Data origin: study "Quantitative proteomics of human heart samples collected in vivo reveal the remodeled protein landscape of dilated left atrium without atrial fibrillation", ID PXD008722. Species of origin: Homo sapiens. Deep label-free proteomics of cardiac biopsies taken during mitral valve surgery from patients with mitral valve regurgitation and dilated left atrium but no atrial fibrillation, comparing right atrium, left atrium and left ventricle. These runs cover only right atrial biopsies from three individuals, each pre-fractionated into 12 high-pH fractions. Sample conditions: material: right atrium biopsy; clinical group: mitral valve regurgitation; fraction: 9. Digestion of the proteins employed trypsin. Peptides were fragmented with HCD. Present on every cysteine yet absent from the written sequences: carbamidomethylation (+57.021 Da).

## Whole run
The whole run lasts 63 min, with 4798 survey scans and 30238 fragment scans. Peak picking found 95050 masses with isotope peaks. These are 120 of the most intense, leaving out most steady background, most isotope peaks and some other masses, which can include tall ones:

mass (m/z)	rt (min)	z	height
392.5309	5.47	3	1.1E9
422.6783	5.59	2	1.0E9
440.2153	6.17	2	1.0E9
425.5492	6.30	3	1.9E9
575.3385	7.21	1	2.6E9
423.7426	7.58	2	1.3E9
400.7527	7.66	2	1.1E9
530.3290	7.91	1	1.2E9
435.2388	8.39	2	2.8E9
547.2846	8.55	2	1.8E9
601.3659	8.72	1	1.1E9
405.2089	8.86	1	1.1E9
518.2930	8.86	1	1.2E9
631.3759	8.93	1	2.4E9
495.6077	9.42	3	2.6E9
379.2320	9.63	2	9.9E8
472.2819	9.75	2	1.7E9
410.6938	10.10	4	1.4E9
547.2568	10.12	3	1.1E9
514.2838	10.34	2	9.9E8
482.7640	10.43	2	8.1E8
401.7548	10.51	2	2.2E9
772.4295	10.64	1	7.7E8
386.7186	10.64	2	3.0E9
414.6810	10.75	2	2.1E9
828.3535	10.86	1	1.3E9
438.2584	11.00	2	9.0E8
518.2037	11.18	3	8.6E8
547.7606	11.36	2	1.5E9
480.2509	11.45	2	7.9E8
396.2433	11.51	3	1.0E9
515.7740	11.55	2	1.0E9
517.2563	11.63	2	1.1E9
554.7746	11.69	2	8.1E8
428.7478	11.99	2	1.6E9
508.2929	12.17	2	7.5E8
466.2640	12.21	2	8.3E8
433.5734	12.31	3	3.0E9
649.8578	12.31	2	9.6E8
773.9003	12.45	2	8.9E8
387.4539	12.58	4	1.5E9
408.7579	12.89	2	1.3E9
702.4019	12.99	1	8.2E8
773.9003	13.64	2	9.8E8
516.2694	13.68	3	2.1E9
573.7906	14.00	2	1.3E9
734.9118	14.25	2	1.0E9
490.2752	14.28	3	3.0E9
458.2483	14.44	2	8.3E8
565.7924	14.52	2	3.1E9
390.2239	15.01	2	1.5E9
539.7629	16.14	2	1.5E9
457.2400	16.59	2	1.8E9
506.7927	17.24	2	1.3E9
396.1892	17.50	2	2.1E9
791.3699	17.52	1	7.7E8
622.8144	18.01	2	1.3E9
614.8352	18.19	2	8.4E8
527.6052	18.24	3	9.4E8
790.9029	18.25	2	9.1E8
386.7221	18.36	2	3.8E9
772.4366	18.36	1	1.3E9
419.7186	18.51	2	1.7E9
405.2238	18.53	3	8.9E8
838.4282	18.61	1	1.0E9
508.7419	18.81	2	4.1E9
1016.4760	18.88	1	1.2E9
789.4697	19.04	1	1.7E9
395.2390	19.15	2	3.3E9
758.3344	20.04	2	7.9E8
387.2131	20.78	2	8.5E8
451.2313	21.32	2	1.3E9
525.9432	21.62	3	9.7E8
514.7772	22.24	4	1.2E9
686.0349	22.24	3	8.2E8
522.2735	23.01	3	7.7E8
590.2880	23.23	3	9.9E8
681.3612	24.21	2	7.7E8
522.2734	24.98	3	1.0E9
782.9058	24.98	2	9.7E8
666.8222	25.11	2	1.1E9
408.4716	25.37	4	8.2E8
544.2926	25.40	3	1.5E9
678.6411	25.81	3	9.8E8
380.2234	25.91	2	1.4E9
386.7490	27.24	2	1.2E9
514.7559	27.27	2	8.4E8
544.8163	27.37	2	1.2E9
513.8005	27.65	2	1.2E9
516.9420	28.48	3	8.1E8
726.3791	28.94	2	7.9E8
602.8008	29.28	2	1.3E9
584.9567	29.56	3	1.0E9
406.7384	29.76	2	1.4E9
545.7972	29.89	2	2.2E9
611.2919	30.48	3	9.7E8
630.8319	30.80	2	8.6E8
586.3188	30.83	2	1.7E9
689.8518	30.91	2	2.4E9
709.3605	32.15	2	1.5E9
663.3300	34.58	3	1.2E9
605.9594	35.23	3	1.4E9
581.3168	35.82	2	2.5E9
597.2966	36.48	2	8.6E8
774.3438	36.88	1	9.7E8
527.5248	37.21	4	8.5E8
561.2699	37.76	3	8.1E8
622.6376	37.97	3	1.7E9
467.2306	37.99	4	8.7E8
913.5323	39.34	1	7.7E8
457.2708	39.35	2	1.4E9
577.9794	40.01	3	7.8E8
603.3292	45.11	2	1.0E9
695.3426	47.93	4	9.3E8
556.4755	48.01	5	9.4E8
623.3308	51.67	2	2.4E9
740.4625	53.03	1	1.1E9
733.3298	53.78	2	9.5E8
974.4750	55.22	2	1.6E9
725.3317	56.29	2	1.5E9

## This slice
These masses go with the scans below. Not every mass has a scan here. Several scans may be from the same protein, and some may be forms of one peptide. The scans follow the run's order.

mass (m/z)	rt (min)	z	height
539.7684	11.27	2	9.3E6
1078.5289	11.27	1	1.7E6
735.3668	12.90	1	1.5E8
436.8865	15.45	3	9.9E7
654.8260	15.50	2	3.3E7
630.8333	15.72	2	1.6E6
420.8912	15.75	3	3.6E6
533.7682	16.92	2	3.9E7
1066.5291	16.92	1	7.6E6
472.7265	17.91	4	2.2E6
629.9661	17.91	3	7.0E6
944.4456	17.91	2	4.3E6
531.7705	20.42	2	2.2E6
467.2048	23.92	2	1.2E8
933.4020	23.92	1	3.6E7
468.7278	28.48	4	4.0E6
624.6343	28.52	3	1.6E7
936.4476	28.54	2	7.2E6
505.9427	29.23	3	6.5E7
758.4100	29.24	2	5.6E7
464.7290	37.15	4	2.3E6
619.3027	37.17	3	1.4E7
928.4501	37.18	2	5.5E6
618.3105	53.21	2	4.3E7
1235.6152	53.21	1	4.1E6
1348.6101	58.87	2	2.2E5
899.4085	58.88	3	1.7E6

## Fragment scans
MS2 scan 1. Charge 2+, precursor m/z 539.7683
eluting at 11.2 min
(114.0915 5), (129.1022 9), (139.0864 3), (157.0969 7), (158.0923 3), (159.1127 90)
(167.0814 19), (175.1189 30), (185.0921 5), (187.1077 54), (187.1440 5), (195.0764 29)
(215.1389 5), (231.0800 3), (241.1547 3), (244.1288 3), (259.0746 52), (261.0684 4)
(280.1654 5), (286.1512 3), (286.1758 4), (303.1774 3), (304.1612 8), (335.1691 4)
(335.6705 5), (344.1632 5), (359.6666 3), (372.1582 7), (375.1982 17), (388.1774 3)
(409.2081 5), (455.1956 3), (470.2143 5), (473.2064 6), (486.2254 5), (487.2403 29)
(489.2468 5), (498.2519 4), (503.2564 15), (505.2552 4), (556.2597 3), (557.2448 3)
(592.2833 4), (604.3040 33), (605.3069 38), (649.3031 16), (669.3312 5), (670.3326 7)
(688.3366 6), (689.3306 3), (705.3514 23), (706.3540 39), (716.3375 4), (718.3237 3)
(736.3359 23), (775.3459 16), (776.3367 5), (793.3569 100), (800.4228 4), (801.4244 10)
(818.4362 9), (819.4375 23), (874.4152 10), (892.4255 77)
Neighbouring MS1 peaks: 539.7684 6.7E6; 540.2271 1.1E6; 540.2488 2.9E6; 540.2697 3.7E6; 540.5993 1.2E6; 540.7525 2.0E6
Candidate sequences:
1) SVVGSGSW[+15.9949]QR (0.90)
Source protein: Myomesin-2 (MYOM2, P54296)
Ions assigned:
internal-VG-CO: 129.1022
internal-VG: 157.0969
y1-NH3: 158.0923
a2: 159.1127
y1: 175.1189
b2: 187.1077
internal-VGS: 244.1288
y2-NH3: 286.1512
b3: 286.1758
y2: 303.1774
y6-H2O++: 359.6666
y7-H2O++: 388.1774
y9-H2O++: 487.2403
y3: 505.2552
y4: 592.2833
y5: 649.3031
y6-H2O: 718.3237
y6: 736.3359
y7-H2O: 775.3459
y7-NH3: 776.3367
y7: 793.3569
y8-H2O: 874.4152
y8: 892.4255

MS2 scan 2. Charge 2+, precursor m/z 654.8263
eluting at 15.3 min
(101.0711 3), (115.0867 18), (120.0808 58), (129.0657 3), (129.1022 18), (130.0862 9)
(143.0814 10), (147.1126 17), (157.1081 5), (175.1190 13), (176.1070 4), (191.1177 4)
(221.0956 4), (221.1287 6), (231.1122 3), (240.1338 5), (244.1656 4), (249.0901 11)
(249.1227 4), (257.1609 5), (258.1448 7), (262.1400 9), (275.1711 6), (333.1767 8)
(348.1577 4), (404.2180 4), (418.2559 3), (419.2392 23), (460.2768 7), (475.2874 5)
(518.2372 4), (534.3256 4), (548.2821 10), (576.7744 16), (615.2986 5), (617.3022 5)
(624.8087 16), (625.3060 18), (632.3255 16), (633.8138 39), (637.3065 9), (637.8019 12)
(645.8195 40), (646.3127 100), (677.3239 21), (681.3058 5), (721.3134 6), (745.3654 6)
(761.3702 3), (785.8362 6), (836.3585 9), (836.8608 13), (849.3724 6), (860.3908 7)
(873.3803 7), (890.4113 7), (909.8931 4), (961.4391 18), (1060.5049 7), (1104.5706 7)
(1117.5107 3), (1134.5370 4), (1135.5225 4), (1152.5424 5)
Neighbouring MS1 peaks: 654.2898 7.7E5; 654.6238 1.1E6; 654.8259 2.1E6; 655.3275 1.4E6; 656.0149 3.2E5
Candidate sequences:
1) RFRGDEEPFR (0.99)
Source protein: Myomesin-2 (MYOM2, P54296)
Ions assigned:
imm F: 120.0808
y1-H2O: 157.1081
y1: 175.1190
y3: 419.2392
b3: 460.2768
y4: 548.2821
y9++: 576.7744
b5-NH3: 615.2986
b5: 632.3255
parent-H2O++: 645.8195
parent-NH3++: 646.3127
y5: 677.3239
b6: 761.3702
y7: 849.3724
b7-NH3: 873.3803
b7: 890.4113
b9-NH3: 1117.5107
b9: 1134.5370
y9-NH3: 1135.5225
y9: 1152.5424

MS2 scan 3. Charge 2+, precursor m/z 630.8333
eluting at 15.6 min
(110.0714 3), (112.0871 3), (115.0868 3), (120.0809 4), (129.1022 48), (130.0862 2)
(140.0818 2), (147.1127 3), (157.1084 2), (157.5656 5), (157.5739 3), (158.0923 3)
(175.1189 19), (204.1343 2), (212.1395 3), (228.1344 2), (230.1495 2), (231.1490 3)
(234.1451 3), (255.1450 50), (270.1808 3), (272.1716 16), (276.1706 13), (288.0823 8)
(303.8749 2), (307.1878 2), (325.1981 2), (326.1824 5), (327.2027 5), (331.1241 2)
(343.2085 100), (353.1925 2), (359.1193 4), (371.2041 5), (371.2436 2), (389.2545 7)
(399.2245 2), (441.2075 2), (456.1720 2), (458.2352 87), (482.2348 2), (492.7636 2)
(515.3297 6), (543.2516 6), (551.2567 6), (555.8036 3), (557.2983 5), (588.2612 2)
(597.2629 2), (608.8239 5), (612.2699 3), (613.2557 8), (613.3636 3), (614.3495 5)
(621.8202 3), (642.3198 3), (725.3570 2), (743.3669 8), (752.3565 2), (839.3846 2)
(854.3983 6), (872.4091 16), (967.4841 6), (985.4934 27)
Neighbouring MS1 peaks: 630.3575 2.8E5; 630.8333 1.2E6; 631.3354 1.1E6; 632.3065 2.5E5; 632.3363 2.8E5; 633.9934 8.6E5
Candidate sequences:
1) FKIETVGDHSK (0.99)
Source protein: Myomesin-2 (MYOM2, P54296)
Ions assigned:
imm H: 110.0714
imm F: 120.0809
y1-H2O: 129.1022
y1-NH3: 130.0862
y1: 147.1127
y2: 234.1451
b2: 276.1706
y3-H2O: 353.1925
y3: 371.2041
b3-H2O: 371.2436
b3: 389.2545
y5: 543.2516
y10++: 557.2983
y6: 642.3198
y7-H2O: 725.3570
y7: 743.3669
y8-H2O: 854.3983
y8: 872.4091
y9-H2O: 967.4841
y9: 985.4934

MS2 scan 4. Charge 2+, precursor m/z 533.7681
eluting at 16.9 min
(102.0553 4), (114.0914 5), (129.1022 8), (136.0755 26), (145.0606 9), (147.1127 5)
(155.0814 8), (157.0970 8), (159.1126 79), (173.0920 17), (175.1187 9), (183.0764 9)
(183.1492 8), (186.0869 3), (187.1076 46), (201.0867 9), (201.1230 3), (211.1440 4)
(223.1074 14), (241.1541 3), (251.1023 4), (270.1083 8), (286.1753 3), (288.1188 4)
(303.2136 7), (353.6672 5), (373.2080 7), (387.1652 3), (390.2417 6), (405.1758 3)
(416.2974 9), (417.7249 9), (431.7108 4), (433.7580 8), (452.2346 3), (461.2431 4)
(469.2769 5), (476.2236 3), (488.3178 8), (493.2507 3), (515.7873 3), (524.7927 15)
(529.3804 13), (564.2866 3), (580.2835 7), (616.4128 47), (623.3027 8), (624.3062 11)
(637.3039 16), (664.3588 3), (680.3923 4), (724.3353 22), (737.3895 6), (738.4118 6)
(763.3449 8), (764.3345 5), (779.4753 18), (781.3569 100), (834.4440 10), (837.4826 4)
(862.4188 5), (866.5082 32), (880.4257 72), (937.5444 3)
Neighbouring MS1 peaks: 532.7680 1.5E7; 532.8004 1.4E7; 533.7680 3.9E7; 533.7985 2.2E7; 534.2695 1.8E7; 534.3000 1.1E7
Against scan 1, this peptide measures about 12.00 Da lighter. The peaks in common include that scan's b2, b3 and y1. Shifted by that mass: scan 1's y3 to 493.2507, y4 to 580.2835, y5 to 637.3039, y6 to 724.3353, y7 to 781.3569.
Candidate sequences:
1) SVVGSGSW[+3.9949]QR (0.90)
Source protein: Myomesin-2 (MYOM2, P54296)
Ions assigned:
internal-VG-CO: 129.1022
internal-GS: 145.0606
internal-VG: 157.0970
a2: 159.1126
y1: 175.1187
b2: 187.1076
b3: 286.1753
y6-H2O++: 353.6672
y8-H2O++: 431.7108
y3-NH3: 476.2236
y3: 493.2507
y4: 580.2835
y5: 637.3039
y6: 724.3353
y7-H2O: 763.3449
y7-NH3: 764.3345
y7: 781.3569
y8-H2O: 862.4188
y8: 880.4257

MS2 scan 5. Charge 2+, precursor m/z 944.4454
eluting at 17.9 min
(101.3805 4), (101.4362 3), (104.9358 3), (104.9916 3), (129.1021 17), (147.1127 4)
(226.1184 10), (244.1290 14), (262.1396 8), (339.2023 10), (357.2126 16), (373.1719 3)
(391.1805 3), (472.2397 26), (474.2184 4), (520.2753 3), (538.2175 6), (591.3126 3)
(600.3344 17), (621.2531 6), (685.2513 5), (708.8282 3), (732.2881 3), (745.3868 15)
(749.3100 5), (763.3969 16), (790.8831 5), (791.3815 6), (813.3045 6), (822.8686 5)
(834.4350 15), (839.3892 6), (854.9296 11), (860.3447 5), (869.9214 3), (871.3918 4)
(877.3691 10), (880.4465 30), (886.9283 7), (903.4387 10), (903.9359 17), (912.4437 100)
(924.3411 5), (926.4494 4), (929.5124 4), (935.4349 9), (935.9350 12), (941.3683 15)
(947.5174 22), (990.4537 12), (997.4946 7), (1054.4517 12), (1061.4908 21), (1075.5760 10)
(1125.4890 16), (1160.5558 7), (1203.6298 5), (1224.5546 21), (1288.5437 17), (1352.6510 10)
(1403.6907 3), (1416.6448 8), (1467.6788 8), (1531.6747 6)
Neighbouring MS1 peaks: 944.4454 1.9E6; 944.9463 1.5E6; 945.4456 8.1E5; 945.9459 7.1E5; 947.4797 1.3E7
Candidate sequences:
1) DKLDKYAIQQM[+15.9949]M[+15.9949]EDK (0.99)
Source protein: Myomesin-2 (MYOM2, P54296)
Ions assigned:
y1-H2O: 129.1021
y1: 147.1127
b2-H2O: 226.1184
b2: 244.1290
y2: 262.1396
b3-H2O: 339.2023
b3: 357.2126
y3-H2O: 373.1719
y3: 391.1805
b4: 472.2397
y4-CH4SO: 474.2184
internal-LDKY: 520.2753
y4: 538.2175
b5: 600.3344
y5-CH4SO: 621.2531
y5: 685.2513
y11++: 708.8282
b6-H2O: 745.3868
y6-CH4SO: 749.3100
b6: 763.3969
y6: 813.3045
b7: 834.4350
y14-CH4SO++: 854.9296
b14++: 871.3918
y7-CH4SO: 877.3691
y14++: 886.9283
parent-CH4SO++: 912.4437
y7-NH3: 924.3411
b8-H2O: 929.5124
parent-H2O++: 935.4349
parent-NH3++: 935.9350
y7: 941.3683
b8: 947.5174
y8-CH4SO: 990.4537
y8: 1054.4517
y9-CH4SO: 1061.4908
b9: 1075.5760
y9: 1125.4890
b10: 1203.6298
y10-CH4SO: 1224.5546
y10: 1288.5437
y11-CH4SO: 1352.6510
y11: 1416.6448
y12-CH4SO: 1467.6788
y12: 1531.6747

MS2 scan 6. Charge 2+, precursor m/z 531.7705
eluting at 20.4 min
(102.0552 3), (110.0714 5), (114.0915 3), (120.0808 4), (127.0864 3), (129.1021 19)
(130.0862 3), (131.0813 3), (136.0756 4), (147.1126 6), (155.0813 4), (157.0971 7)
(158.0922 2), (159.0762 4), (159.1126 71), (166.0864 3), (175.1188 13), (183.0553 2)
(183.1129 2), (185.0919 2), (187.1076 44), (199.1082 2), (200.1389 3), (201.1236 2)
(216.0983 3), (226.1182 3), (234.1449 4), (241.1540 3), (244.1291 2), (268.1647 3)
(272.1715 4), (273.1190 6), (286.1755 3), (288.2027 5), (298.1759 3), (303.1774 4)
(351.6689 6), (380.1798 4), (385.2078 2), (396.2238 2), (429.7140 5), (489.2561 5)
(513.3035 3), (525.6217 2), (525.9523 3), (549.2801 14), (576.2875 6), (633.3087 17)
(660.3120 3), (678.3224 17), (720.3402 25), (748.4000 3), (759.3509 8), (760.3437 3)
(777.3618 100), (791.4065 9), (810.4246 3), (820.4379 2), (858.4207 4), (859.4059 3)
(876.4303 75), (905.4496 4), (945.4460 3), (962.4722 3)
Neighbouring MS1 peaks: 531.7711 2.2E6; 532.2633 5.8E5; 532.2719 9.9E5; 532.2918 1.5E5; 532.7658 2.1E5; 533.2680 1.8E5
Compared with scan 4, the neutral mass is about 4.00 Da lighter. The peaks in common include that scan's b2, b3 and y1. Moved by the same mass: scan 4's y3 to 489.2561, y4 to 576.2875, y5 to 633.3087, y6 to 720.3402, y7 to 777.3618.
Candidate sequences:
1) SVVGSGSWQR (0.99)
Source protein: Myomesin-2 (MYOM2, P54296)
Ions assigned:
internal-VG-CO: 129.1021
internal-VG: 157.0971
y1-NH3: 158.0922
a2: 159.1126
y1: 175.1188
b2: 187.1076
internal-VGS-H2O: 226.1182
internal-VGS: 244.1291
b3-H2O: 268.1647
b3: 286.1755
y2: 303.1774
y6-H2O++: 351.6689
y7-H2O++: 380.1798
y8-H2O++: 429.7140
y3: 489.2561
y4: 576.2875
y5: 633.3087
y6: 720.3402
y7-H2O: 759.3509
y7: 777.3618
y8-H2O: 858.4207
y8-NH3: 859.4059
y8: 876.4303

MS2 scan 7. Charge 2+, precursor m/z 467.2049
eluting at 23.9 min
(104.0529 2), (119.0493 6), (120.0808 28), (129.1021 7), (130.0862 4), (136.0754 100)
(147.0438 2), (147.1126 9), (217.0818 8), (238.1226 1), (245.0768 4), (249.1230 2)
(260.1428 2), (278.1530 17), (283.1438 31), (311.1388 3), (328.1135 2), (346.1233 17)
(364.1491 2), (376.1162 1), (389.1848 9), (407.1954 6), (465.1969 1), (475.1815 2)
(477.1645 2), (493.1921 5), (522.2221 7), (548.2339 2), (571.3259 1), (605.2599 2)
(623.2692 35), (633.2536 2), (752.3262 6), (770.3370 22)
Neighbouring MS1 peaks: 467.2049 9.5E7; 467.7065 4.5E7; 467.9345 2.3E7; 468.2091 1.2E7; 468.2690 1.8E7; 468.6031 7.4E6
Candidate sequences:
1) YFTDEMK (0.99)
Source protein: Myomesin-2 (MYOM2, P54296)
Ions assigned:
imm M: 104.0529
imm F: 120.0808
y1-H2O: 129.1021
y1-NH3: 130.0862
imm Y: 136.0754
y1: 147.1126
internal-TD: 217.0818
internal-DE: 245.0768
internal-FT: 249.1230
y2-H2O: 260.1428
y2: 278.1530
a2: 283.1438
b2: 311.1388
internal-TDE-H2O: 328.1135
internal-TDE: 346.1233
internal-FTD: 364.1491
internal-DEM: 376.1162
y3-H2O: 389.1848
y3: 407.1954
internal-TDEM: 477.1645
internal-FTDE: 493.1921
y4: 522.2221
y5-H2O: 605.2599
y5: 623.2692
y6-H2O: 752.3262
y6: 770.3370

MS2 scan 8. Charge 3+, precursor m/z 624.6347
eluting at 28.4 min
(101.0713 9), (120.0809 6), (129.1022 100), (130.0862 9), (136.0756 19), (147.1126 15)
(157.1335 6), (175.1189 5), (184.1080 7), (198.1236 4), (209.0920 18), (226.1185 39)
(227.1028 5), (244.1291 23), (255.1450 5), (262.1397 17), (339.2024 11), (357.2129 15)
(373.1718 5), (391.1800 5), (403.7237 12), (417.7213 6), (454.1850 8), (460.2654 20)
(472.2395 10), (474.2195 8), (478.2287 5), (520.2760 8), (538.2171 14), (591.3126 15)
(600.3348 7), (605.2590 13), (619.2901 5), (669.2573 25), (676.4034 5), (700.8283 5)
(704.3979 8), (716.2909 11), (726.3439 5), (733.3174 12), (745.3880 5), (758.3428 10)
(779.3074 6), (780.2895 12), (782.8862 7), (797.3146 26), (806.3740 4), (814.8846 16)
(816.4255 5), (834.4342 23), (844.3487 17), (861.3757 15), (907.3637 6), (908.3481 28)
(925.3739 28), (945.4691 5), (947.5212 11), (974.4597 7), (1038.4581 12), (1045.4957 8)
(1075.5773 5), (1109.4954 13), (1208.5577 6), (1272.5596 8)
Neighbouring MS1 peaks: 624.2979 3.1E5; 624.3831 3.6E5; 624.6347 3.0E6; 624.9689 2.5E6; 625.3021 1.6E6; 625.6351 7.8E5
Compared with scan 5, the neutral mass is about 15.99 Da lighter. Recurring here: scan 5's b5, b7, b8, b9, y1, y2, y3 and y4. Shifted by that mass: scan 5's y5 to 669.2573, y6 to 797.3146, y7 to 925.3739, y8 to 1038.4581, y9 to 1109.4954.
Candidate sequences:
1) DKLDKYAIQQMM[+15.9949]EDK (0.95)
Source protein: Myomesin-2 (MYOM2, P54296)
Ions assigned:
imm Q: 101.0713
y1-H2O: 129.1022
y1-NH3: 130.0862
imm Y: 136.0756
y1: 147.1126
b2-H2O: 226.1185
b2-NH3: 227.1028
b2: 244.1291
y2: 262.1397
b3-H2O: 339.2024
b3: 357.2129
y3-H2O: 373.1718
y3: 391.1800
b7++: 417.7213
y7-H2O++: 454.1850
b4: 472.2395
y4-CH4SO: 474.2195
internal-DKYA: 478.2287
internal-LDKY: 520.2760
y4: 538.2171
b5: 600.3348
y5-CH4SO: 605.2590
y5: 669.2573
y11++: 700.8283
y12-CH4SO++: 726.3439
y6-CH4SO: 733.3174
b6-H2O: 745.3880
y12++: 758.3428
y6-H2O: 779.3074
y6-NH3: 780.2895
y13-CH4SO++: 782.8862
y6: 797.3146
y13-NH3++: 806.3740
y13++: 814.8846
b7-H2O: 816.4255
b7: 834.4342
y7-CH4SO: 861.3757
y7-H2O: 907.3637
y7-NH3: 908.3481
y7: 925.3739
b8: 947.5212
y8-CH4SO: 974.4597
y8: 1038.4581
y9-CH4SO: 1045.4957
b9: 1075.5773
y9: 1109.4954
y10-CH4SO: 1208.5577
y10: 1272.5596

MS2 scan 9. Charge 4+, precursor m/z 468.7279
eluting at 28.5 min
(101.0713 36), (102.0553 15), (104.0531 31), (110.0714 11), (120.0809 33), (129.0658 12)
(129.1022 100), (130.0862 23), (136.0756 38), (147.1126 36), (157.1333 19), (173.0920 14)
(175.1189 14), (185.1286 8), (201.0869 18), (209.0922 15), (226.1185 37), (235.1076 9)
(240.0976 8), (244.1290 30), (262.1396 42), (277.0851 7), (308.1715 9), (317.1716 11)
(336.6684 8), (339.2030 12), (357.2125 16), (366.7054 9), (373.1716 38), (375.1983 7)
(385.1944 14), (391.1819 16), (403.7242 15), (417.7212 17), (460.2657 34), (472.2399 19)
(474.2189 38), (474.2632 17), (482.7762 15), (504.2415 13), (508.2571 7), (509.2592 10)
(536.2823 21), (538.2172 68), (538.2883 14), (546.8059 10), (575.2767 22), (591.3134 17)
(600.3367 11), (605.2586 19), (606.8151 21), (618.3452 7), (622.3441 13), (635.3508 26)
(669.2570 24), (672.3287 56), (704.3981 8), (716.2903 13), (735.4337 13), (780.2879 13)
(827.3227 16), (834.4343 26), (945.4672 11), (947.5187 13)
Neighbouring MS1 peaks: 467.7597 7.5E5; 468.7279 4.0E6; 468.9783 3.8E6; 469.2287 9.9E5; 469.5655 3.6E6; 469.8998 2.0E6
Same neutral mass as scan 8, at another charge and at about the same time. The peaks in common include that scan's b7, b7++, b8, y1, y2, y3, y4 and y5.
Candidate sequences:
1) DKLDKYAIQQMM[+15.9949]EDK (0.95)
Source protein: Myomesin-2 (MYOM2, P54296)
Ions assigned:
imm Q: 101.0713
imm E: 102.0553
imm M: 104.0531
y1-H2O: 129.1022
y1-NH3: 130.0862
imm Y: 136.0756
y1: 147.1126
internal-AI-CO: 157.1333
internal-AI: 185.1286
b2-H2O: 226.1185
internal-YA: 235.1076
b2: 244.1290
y2: 262.1396
internal-M[+15.9949]E: 277.0851
b3-H2O: 339.2030
b3: 357.2125
y3-H2O: 373.1716
y3: 391.1819
b7++: 417.7212
b4: 472.2399
y4-CH4SO: 474.2189
b8++: 474.2632
y4: 538.2172
b9++: 538.2883
b5: 600.3367
y5-CH4SO: 605.2586
y5: 669.2570
y6-NH3: 780.2879
b7: 834.4343
b8: 947.5187

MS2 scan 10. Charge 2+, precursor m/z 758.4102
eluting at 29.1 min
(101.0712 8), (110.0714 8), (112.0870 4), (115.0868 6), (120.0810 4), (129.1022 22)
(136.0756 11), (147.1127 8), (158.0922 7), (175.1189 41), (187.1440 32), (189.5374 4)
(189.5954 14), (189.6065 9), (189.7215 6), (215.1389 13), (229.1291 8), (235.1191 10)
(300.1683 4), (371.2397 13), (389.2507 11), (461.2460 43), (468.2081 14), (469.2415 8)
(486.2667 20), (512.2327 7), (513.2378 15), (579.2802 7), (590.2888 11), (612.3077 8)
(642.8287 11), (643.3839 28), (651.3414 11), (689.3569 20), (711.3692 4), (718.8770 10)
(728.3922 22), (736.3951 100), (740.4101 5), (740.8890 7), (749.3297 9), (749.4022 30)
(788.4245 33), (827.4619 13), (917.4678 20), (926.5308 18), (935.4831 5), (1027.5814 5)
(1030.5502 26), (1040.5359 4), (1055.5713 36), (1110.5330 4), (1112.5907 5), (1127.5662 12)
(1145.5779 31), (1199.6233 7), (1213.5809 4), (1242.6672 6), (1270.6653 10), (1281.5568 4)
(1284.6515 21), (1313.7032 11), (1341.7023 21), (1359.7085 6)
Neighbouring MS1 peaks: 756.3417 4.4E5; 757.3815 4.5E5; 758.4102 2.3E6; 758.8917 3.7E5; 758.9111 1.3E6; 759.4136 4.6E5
Candidate sequences:
1) TIRDLEVVEGSAAR (0.99)
Source protein: Myosin light chain kinase, smooth muscle (MYLK, Q15746)
Ions assigned:
imm R-NH3: 112.0870
y1-NH3: 158.0922
y1: 175.1189
a2: 187.1440
b2: 215.1389
y2-NH3: 229.1291
y3-NH3: 300.1683
b3: 371.2397
y5: 461.2460
b4-NH3: 469.2415
b4: 486.2667
y6: 590.2888
y12-NH3++: 642.8287
y12++: 651.3414
y7: 689.3569
b6-NH3: 711.3692
b6: 728.3922
parent-H2O++: 749.4022
y8: 788.4245
b7: 827.4619
y9: 917.4678
b8: 926.5308
a9: 1027.5814
y10: 1030.5502
b9: 1055.5713
b10: 1112.5907
y11-H2O: 1127.5662
y11: 1145.5779
b11: 1199.6233
a12: 1242.6672
b12: 1270.6653
y12-NH3: 1284.6515
a13: 1313.7032
b13: 1341.7023

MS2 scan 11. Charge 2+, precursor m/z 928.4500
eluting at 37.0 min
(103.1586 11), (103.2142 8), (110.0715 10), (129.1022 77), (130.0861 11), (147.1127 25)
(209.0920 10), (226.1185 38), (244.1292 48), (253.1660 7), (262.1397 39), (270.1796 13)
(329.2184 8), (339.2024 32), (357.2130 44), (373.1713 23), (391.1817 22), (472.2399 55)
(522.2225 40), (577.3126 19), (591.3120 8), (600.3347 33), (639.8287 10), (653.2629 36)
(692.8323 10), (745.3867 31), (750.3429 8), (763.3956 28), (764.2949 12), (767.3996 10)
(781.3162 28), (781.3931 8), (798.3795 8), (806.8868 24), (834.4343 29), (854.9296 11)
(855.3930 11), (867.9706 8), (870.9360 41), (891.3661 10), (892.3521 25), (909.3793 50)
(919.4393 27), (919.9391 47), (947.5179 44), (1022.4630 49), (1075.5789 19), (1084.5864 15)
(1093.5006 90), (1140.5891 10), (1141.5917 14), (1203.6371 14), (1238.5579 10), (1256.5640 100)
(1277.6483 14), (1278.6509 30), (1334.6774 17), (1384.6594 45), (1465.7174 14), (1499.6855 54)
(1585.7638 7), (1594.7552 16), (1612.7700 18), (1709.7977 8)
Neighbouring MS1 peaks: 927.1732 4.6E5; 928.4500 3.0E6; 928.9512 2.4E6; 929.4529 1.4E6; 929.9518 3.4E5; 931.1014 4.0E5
Compared with scan 8, this peptide measures about 16.00 Da lighter. Shared peaks include that scan's b4, b5, b7, b8, b9, y1, y2 and y3. Shifted by that mass: scan 8's y4 to 522.2225, y5 to 653.2629, y6 to 781.3162, y7 to 909.3793, y8 to 1022.4630.
Candidate sequences:
1) DKLDKYAIQQMMEDK (0.99)
Source protein: Myomesin-2 (MYOM2, P54296)
Ions assigned:
y1-H2O: 129.1022
y1-NH3: 130.0861
y1: 147.1127
b2-H2O: 226.1185
b2: 244.1292
y2: 262.1397
a3: 329.2184
b3-H2O: 339.2024
b3: 357.2130
y3-H2O: 373.1713
y3: 391.1817
b4: 472.2399
y4: 522.2225
b5: 600.3347
y5: 653.2629
y11++: 692.8323
b6-H2O: 745.3867
y12++: 750.3429
b6: 763.3956
y6-NH3: 764.2949
y6: 781.3162
y13-NH3++: 798.3795
y13++: 806.8868
b7: 834.4343
b14++: 855.3930
y14++: 870.9360
y7-H2O: 891.3661
y7-NH3: 892.3521
y7: 909.3793
parent-H2O++: 919.4393
parent-NH3++: 919.9391
b8: 947.5179
y8: 1022.4630
b9: 1075.5789
y9: 1093.5006
b10: 1203.6371
y10-H2O: 1238.5579
y10: 1256.5640
b11: 1334.6774
y11: 1384.6594
b12: 1465.7174
y12: 1499.6855
b13: 1594.7552
y13: 1612.7700
b14: 1709.7977

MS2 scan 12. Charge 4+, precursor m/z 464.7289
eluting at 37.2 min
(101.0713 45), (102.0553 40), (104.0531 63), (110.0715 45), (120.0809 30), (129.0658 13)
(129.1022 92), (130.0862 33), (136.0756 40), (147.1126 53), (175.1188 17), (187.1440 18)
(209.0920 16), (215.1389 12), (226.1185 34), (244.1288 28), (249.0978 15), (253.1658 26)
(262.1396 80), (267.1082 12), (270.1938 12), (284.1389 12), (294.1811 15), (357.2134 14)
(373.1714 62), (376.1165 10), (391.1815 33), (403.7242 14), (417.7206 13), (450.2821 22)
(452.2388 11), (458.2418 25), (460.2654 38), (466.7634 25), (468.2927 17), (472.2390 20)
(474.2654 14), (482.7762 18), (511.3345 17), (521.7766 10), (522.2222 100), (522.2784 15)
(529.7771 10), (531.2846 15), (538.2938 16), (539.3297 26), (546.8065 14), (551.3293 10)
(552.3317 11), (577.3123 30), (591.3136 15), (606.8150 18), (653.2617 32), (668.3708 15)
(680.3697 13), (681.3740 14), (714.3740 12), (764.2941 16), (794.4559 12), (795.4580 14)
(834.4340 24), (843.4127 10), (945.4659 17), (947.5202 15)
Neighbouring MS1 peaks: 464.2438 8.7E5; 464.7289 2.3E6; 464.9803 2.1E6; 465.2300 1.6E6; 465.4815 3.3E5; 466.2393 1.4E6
The same neutral mass as scan 11, at another charge and at about the same time. Shared peaks include scan 11's b4, b7, b8, y1, y2, y3, y4 and y5.
Candidate sequences:
1) DKLDKYAIQQMMEDK (0.99)
Source protein: Myomesin-2 (MYOM2, P54296)
Ions assigned:
imm Q: 101.0713
imm E: 102.0553
imm M: 104.0531
y1-H2O: 129.1022
y1-NH3: 130.0862
imm Y: 136.0756
y1: 147.1126
b2-H2O: 226.1185
b2: 244.1288
y2: 262.1396
b3: 357.2134
y3-H2O: 373.1714
internal-MED: 376.1165
y3: 391.1815
b7++: 417.7206
b4: 472.2390
b8++: 474.2654
y4: 522.2222
b9-NH3++: 529.7771
b9++: 538.2938
y5: 653.2617
y6-NH3: 764.2941
b7: 834.4340
b8: 947.5202
Likely co-fragmented peptide: LRPTAEETLEHPWFK (4+), giving b2 270.1938, y2 294.1811, b4 468.2927, b5 539.3297, y4 577.3123, b6 668.3708, y5 714.3740, y6 843.4127

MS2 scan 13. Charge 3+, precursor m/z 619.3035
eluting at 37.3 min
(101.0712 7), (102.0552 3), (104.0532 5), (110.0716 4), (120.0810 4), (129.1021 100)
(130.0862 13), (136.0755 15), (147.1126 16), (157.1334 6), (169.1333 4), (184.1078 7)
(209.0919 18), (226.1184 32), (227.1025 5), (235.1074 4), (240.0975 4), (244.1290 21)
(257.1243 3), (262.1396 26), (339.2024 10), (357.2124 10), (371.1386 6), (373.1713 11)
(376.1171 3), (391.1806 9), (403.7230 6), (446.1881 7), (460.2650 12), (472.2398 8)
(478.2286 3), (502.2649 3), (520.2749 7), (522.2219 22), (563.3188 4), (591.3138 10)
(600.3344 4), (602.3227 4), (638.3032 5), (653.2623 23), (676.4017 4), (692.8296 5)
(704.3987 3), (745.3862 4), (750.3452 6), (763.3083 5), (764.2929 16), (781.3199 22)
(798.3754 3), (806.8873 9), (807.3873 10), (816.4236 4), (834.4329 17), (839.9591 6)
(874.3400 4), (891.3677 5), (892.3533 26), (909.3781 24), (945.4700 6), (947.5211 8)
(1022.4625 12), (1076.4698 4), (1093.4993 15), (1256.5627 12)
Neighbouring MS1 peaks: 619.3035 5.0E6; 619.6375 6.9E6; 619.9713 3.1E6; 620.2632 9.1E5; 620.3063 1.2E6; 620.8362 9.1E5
Same neutral mass as scan 12, in a different charge state and at about the same time. The peaks in common include that scan's b4, b7, b8, y1, y2, y3, y4 and y5.
Candidate sequences:
1) DKLDKYAIQQMMEDK (0.99)
Source protein: Myomesin-2 (MYOM2, P54296)
Ions assigned:
imm Q: 101.0712
imm E: 102.0552
imm M: 104.0532
y1-H2O: 129.1021
y1-NH3: 130.0862
imm Y: 136.0755
y1: 147.1126
b2-H2O: 226.1184
b2-NH3: 227.1025
internal-YA: 235.1074
b2: 244.1290
internal-QQ: 257.1243
y2: 262.1396
b3-H2O: 339.2024
b3: 357.2124
y3-H2O: 373.1713
internal-MED: 376.1171
y3: 391.1806
y7-H2O++: 446.1881
b4: 472.2398
internal-DKYA: 478.2286
internal-LDKY: 520.2749
y4: 522.2219
b5: 600.3344
b10++: 602.3227
y5: 653.2623
y11++: 692.8296
b6-H2O: 745.3862
y12++: 750.3452
y6-H2O: 763.3083
y6-NH3: 764.2929
y6: 781.3199
y13-NH3++: 798.3754
y13++: 806.8873
y13++ iso1: 807.3873
b7-H2O: 816.4236
b7: 834.4329
y7-H2O: 891.3677
y7-NH3: 892.3533
y7: 909.3781
b8: 947.5211
y8: 1022.4625
y9-NH3: 1076.4698
y9: 1093.4993
y10: 1256.5627

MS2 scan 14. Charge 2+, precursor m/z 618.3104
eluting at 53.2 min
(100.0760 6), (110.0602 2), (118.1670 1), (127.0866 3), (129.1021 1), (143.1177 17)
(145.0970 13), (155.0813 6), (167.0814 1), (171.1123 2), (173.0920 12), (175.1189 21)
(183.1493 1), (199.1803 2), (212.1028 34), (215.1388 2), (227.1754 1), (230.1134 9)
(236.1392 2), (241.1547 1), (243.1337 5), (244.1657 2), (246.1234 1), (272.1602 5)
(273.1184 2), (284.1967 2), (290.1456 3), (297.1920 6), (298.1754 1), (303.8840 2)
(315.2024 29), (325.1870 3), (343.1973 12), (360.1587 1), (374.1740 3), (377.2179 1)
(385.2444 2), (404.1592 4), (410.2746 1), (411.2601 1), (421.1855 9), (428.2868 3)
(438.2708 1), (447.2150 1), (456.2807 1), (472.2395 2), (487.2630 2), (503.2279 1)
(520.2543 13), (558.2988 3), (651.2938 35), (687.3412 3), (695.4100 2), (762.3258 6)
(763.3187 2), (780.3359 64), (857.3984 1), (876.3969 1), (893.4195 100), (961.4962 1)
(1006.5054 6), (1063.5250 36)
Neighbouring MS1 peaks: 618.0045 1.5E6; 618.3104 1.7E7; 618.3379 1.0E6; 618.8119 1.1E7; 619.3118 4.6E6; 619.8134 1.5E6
Candidate sequences:
1) ATGIIEMVMDR (0.99)
Source protein: Myomesin-2 (MYOM2, P54296)
Ions assigned:
internal-GI-CO: 143.1177
a2: 145.0970
b2-H2O: 155.0813
internal-GI: 171.1123
b2: 173.0920
y1: 175.1189
internal-II-CO: 199.1803
b3-H2O: 212.1028
internal-IE-CO: 215.1388
internal-II: 227.1754
b3: 230.1134
internal-IE: 243.1337
internal-TGI: 272.1602
y2-NH3: 273.1184
internal-GII: 284.1967
y2: 290.1456
a4: 315.2024
b4-H2O: 325.1870
b4: 343.1973
internal-EMV: 360.1587
internal-IEM: 374.1740
internal-TGII: 385.2444
y3-NH3: 404.1592
y3: 421.1855
a5: 428.2868
b5-H2O: 438.2708
y7++: 447.2150
b5: 456.2807
y4-NH3: 503.2279
y4: 520.2543
y5: 651.2938
y6-H2O: 762.3258
y6: 780.3359
y7-NH3: 876.3969
y7: 893.4195
y8: 1006.5054
y9: 1063.5250

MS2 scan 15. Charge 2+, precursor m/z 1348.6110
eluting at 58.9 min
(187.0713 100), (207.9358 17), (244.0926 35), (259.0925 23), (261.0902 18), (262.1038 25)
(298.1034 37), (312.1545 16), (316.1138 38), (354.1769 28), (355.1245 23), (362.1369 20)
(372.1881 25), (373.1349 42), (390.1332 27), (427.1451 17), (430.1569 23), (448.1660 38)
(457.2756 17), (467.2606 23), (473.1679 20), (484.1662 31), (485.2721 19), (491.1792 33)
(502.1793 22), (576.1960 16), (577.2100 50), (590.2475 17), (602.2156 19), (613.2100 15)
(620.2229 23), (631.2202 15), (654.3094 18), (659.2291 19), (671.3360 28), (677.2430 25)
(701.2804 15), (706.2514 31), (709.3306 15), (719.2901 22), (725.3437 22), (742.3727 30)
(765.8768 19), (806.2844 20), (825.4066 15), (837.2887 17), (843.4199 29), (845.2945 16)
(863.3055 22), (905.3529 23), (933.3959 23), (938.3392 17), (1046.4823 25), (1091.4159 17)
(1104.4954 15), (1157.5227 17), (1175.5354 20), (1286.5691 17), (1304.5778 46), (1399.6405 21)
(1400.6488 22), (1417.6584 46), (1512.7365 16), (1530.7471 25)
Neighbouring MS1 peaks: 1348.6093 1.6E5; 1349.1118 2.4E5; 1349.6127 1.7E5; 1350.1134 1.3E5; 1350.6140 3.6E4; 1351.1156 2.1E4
Candidate sequences:
1) AVNSLGEATCTAELIVETMEEGEGEG (0.90)
Source protein: Myosin light chain kinase, smooth muscle (MYLK, Q15746)
Ions assigned:
y2-H2O: 187.0713
y3-H2O: 244.0926
internal-EE: 259.0925
internal-ME: 261.0902
y3: 262.1038
internal-EEG-H2O: 298.1034
internal-EEG: 316.1138
b4-H2O: 354.1769
internal-ETM: 362.1369
b4: 372.1881
y4-H2O: 373.1349
internal-MEE: 390.1332
y5-H2O: 430.1569
y5: 448.1660
a5: 457.2756
b5-H2O: 467.2606
b5: 485.2721
internal-ETME: 491.1792
y6: 577.2100
b7-NH3: 654.3094
b7: 671.3360
y7: 706.2514
b8-NH3: 725.3437
b8: 742.3727
b9-H2O: 825.4066
y8: 837.2887
b9: 843.4199
y9: 938.3392
b11: 1104.4954
b12-H2O: 1157.5227
b12: 1175.5354
b13-H2O: 1286.5691
b13: 1304.5778
b14-H2O: 1399.6405
b14-H2O iso1: 1400.6488
b14: 1417.6584
b15-H2O: 1512.7365
b15: 1530.7471

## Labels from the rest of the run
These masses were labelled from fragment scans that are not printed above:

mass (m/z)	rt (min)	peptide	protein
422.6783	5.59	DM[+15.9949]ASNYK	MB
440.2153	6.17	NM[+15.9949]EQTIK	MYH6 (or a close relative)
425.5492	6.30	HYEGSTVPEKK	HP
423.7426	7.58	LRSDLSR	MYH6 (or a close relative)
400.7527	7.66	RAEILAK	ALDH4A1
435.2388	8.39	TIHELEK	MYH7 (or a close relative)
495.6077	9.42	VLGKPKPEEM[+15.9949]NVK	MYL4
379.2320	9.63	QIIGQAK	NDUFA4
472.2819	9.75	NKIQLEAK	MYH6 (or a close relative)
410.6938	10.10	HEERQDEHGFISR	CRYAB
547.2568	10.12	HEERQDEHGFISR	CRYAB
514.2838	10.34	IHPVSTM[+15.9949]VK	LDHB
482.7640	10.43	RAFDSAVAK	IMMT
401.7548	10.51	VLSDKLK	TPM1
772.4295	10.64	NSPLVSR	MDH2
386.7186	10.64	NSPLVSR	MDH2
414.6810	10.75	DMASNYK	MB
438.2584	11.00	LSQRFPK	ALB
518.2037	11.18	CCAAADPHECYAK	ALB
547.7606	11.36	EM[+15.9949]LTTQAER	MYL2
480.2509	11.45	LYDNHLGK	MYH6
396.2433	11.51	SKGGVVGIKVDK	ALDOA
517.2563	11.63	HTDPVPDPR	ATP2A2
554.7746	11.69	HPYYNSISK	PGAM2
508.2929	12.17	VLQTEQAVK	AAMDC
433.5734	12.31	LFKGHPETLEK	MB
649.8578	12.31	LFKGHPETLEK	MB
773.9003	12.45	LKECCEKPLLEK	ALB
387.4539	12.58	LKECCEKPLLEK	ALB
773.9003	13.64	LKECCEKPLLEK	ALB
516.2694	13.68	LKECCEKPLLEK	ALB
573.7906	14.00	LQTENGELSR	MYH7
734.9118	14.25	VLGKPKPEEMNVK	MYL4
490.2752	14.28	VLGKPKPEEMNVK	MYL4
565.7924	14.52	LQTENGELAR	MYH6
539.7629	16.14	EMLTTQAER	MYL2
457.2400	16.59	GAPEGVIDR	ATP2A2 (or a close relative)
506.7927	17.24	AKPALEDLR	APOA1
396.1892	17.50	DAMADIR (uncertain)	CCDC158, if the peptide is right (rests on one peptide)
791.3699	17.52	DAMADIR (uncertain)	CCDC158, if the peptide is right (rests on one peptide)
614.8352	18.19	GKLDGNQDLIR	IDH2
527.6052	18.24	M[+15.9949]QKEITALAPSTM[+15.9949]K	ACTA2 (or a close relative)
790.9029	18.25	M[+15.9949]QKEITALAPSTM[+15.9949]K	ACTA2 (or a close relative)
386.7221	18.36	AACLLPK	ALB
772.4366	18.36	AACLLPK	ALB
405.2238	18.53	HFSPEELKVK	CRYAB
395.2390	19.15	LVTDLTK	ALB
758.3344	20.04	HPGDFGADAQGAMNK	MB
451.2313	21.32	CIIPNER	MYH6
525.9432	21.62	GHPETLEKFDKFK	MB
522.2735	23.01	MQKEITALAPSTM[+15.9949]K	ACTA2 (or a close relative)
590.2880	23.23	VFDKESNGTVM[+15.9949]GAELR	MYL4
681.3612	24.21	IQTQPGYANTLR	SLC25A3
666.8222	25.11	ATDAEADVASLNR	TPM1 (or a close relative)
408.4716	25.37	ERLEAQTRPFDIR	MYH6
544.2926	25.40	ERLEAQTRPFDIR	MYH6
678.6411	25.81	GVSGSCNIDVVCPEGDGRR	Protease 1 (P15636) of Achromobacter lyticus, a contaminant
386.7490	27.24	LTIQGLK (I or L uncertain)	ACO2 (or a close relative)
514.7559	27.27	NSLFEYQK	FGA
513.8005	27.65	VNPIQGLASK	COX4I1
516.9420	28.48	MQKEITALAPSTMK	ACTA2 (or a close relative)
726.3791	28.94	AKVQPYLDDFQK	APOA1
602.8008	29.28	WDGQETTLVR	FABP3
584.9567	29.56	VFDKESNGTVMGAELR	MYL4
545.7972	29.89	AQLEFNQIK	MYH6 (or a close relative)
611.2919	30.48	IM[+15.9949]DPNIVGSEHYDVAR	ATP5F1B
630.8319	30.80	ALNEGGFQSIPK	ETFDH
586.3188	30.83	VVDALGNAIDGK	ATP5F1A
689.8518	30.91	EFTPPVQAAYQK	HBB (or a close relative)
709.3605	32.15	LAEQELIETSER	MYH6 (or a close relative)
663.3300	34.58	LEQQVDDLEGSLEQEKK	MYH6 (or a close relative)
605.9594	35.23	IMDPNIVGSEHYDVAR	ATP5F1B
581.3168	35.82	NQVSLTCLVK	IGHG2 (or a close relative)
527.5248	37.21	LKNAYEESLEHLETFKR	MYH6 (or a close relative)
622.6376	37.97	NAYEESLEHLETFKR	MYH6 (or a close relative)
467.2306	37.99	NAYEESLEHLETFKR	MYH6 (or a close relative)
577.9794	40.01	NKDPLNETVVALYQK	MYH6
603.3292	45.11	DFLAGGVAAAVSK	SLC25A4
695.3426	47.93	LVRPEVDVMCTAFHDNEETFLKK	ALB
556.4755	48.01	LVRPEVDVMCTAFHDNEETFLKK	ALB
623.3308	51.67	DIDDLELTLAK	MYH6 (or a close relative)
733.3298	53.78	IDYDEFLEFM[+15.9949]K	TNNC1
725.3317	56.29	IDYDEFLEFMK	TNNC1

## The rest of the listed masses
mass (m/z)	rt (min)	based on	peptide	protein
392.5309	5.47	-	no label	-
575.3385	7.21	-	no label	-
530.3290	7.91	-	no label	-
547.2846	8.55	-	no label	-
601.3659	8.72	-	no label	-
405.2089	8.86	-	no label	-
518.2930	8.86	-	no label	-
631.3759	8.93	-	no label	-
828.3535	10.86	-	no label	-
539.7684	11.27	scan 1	SVVGSGSW[+15.9949]QR	MYOM2
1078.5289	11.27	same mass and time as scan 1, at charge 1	SVVGSGSW[+15.9949]QR	MYOM2
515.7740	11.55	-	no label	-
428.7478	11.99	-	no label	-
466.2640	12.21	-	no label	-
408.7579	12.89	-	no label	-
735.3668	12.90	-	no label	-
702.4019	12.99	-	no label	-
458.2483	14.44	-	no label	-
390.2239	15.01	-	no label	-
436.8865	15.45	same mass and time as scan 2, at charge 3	RFRGDEEPFR	MYOM2
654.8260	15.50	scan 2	RFRGDEEPFR	MYOM2
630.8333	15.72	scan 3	FKIETVGDHSK	MYOM2
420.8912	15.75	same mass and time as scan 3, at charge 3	FKIETVGDHSK	MYOM2
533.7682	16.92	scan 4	SVVGSGSW[+3.9949]QR	MYOM2
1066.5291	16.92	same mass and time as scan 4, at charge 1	SVVGSGSW[+3.9949]QR	MYOM2
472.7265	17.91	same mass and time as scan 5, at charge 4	DKLDKYAIQQM[+15.9949]M[+15.9949]EDK	MYOM2
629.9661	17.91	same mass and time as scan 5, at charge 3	DKLDKYAIQQM[+15.9949]M[+15.9949]EDK	MYOM2
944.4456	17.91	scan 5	DKLDKYAIQQM[+15.9949]M[+15.9949]EDK	MYOM2
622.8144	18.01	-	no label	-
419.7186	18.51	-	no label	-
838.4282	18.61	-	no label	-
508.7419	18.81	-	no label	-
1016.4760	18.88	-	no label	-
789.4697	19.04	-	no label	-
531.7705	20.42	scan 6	SVVGSGSWQR	MYOM2
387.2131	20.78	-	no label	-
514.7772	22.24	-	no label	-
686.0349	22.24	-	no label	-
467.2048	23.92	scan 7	YFTDEMK	MYOM2
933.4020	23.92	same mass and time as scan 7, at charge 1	YFTDEMK	MYOM2
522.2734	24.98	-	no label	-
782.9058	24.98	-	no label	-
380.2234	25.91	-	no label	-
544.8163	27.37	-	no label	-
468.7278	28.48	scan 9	DKLDKYAIQQMM[+15.9949]EDK	MYOM2
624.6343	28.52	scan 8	DKLDKYAIQQMM[+15.9949]EDK	MYOM2
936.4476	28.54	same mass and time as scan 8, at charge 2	DKLDKYAIQQMM[+15.9949]EDK	MYOM2
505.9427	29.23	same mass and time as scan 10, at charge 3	TIRDLEVVEGSAAR	MYLK
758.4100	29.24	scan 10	TIRDLEVVEGSAAR	MYLK
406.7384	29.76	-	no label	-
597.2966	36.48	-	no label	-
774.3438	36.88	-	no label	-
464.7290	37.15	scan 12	DKLDKYAIQQMMEDK	MYOM2
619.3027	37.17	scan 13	DKLDKYAIQQMMEDK	MYOM2
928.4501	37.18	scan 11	DKLDKYAIQQMMEDK	MYOM2
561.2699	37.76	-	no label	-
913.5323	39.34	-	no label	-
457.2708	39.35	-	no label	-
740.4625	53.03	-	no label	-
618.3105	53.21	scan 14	ATGIIEMVMDR	MYOM2
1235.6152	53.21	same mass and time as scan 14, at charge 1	ATGIIEMVMDR	MYOM2
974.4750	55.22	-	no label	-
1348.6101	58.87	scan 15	AVNSLGEATCTAELIVETMEEGEGEG	MYLK
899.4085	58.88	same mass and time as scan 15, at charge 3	AVNSLGEATCTAELIVETMEEGEGEG	MYLK

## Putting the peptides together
- Scans 1, 2, 3, 4, 5, 6, 7, 8, 9, 11, 12, 13 and 14: 6 peptides of Myomesin-2 (MYOM2, P54296). These scans cover residues 124-138, 248-257, 549-558, 956-966, 1069-1079 and 1255-1261 of its 1465 residues.
- Scans 10 and 15: 2 peptides of Myosin light chain kinase, smooth muscle (MYLK, Q15746). These scans cover residues 1814-1827 and 1884-1909 of its 1914 residues.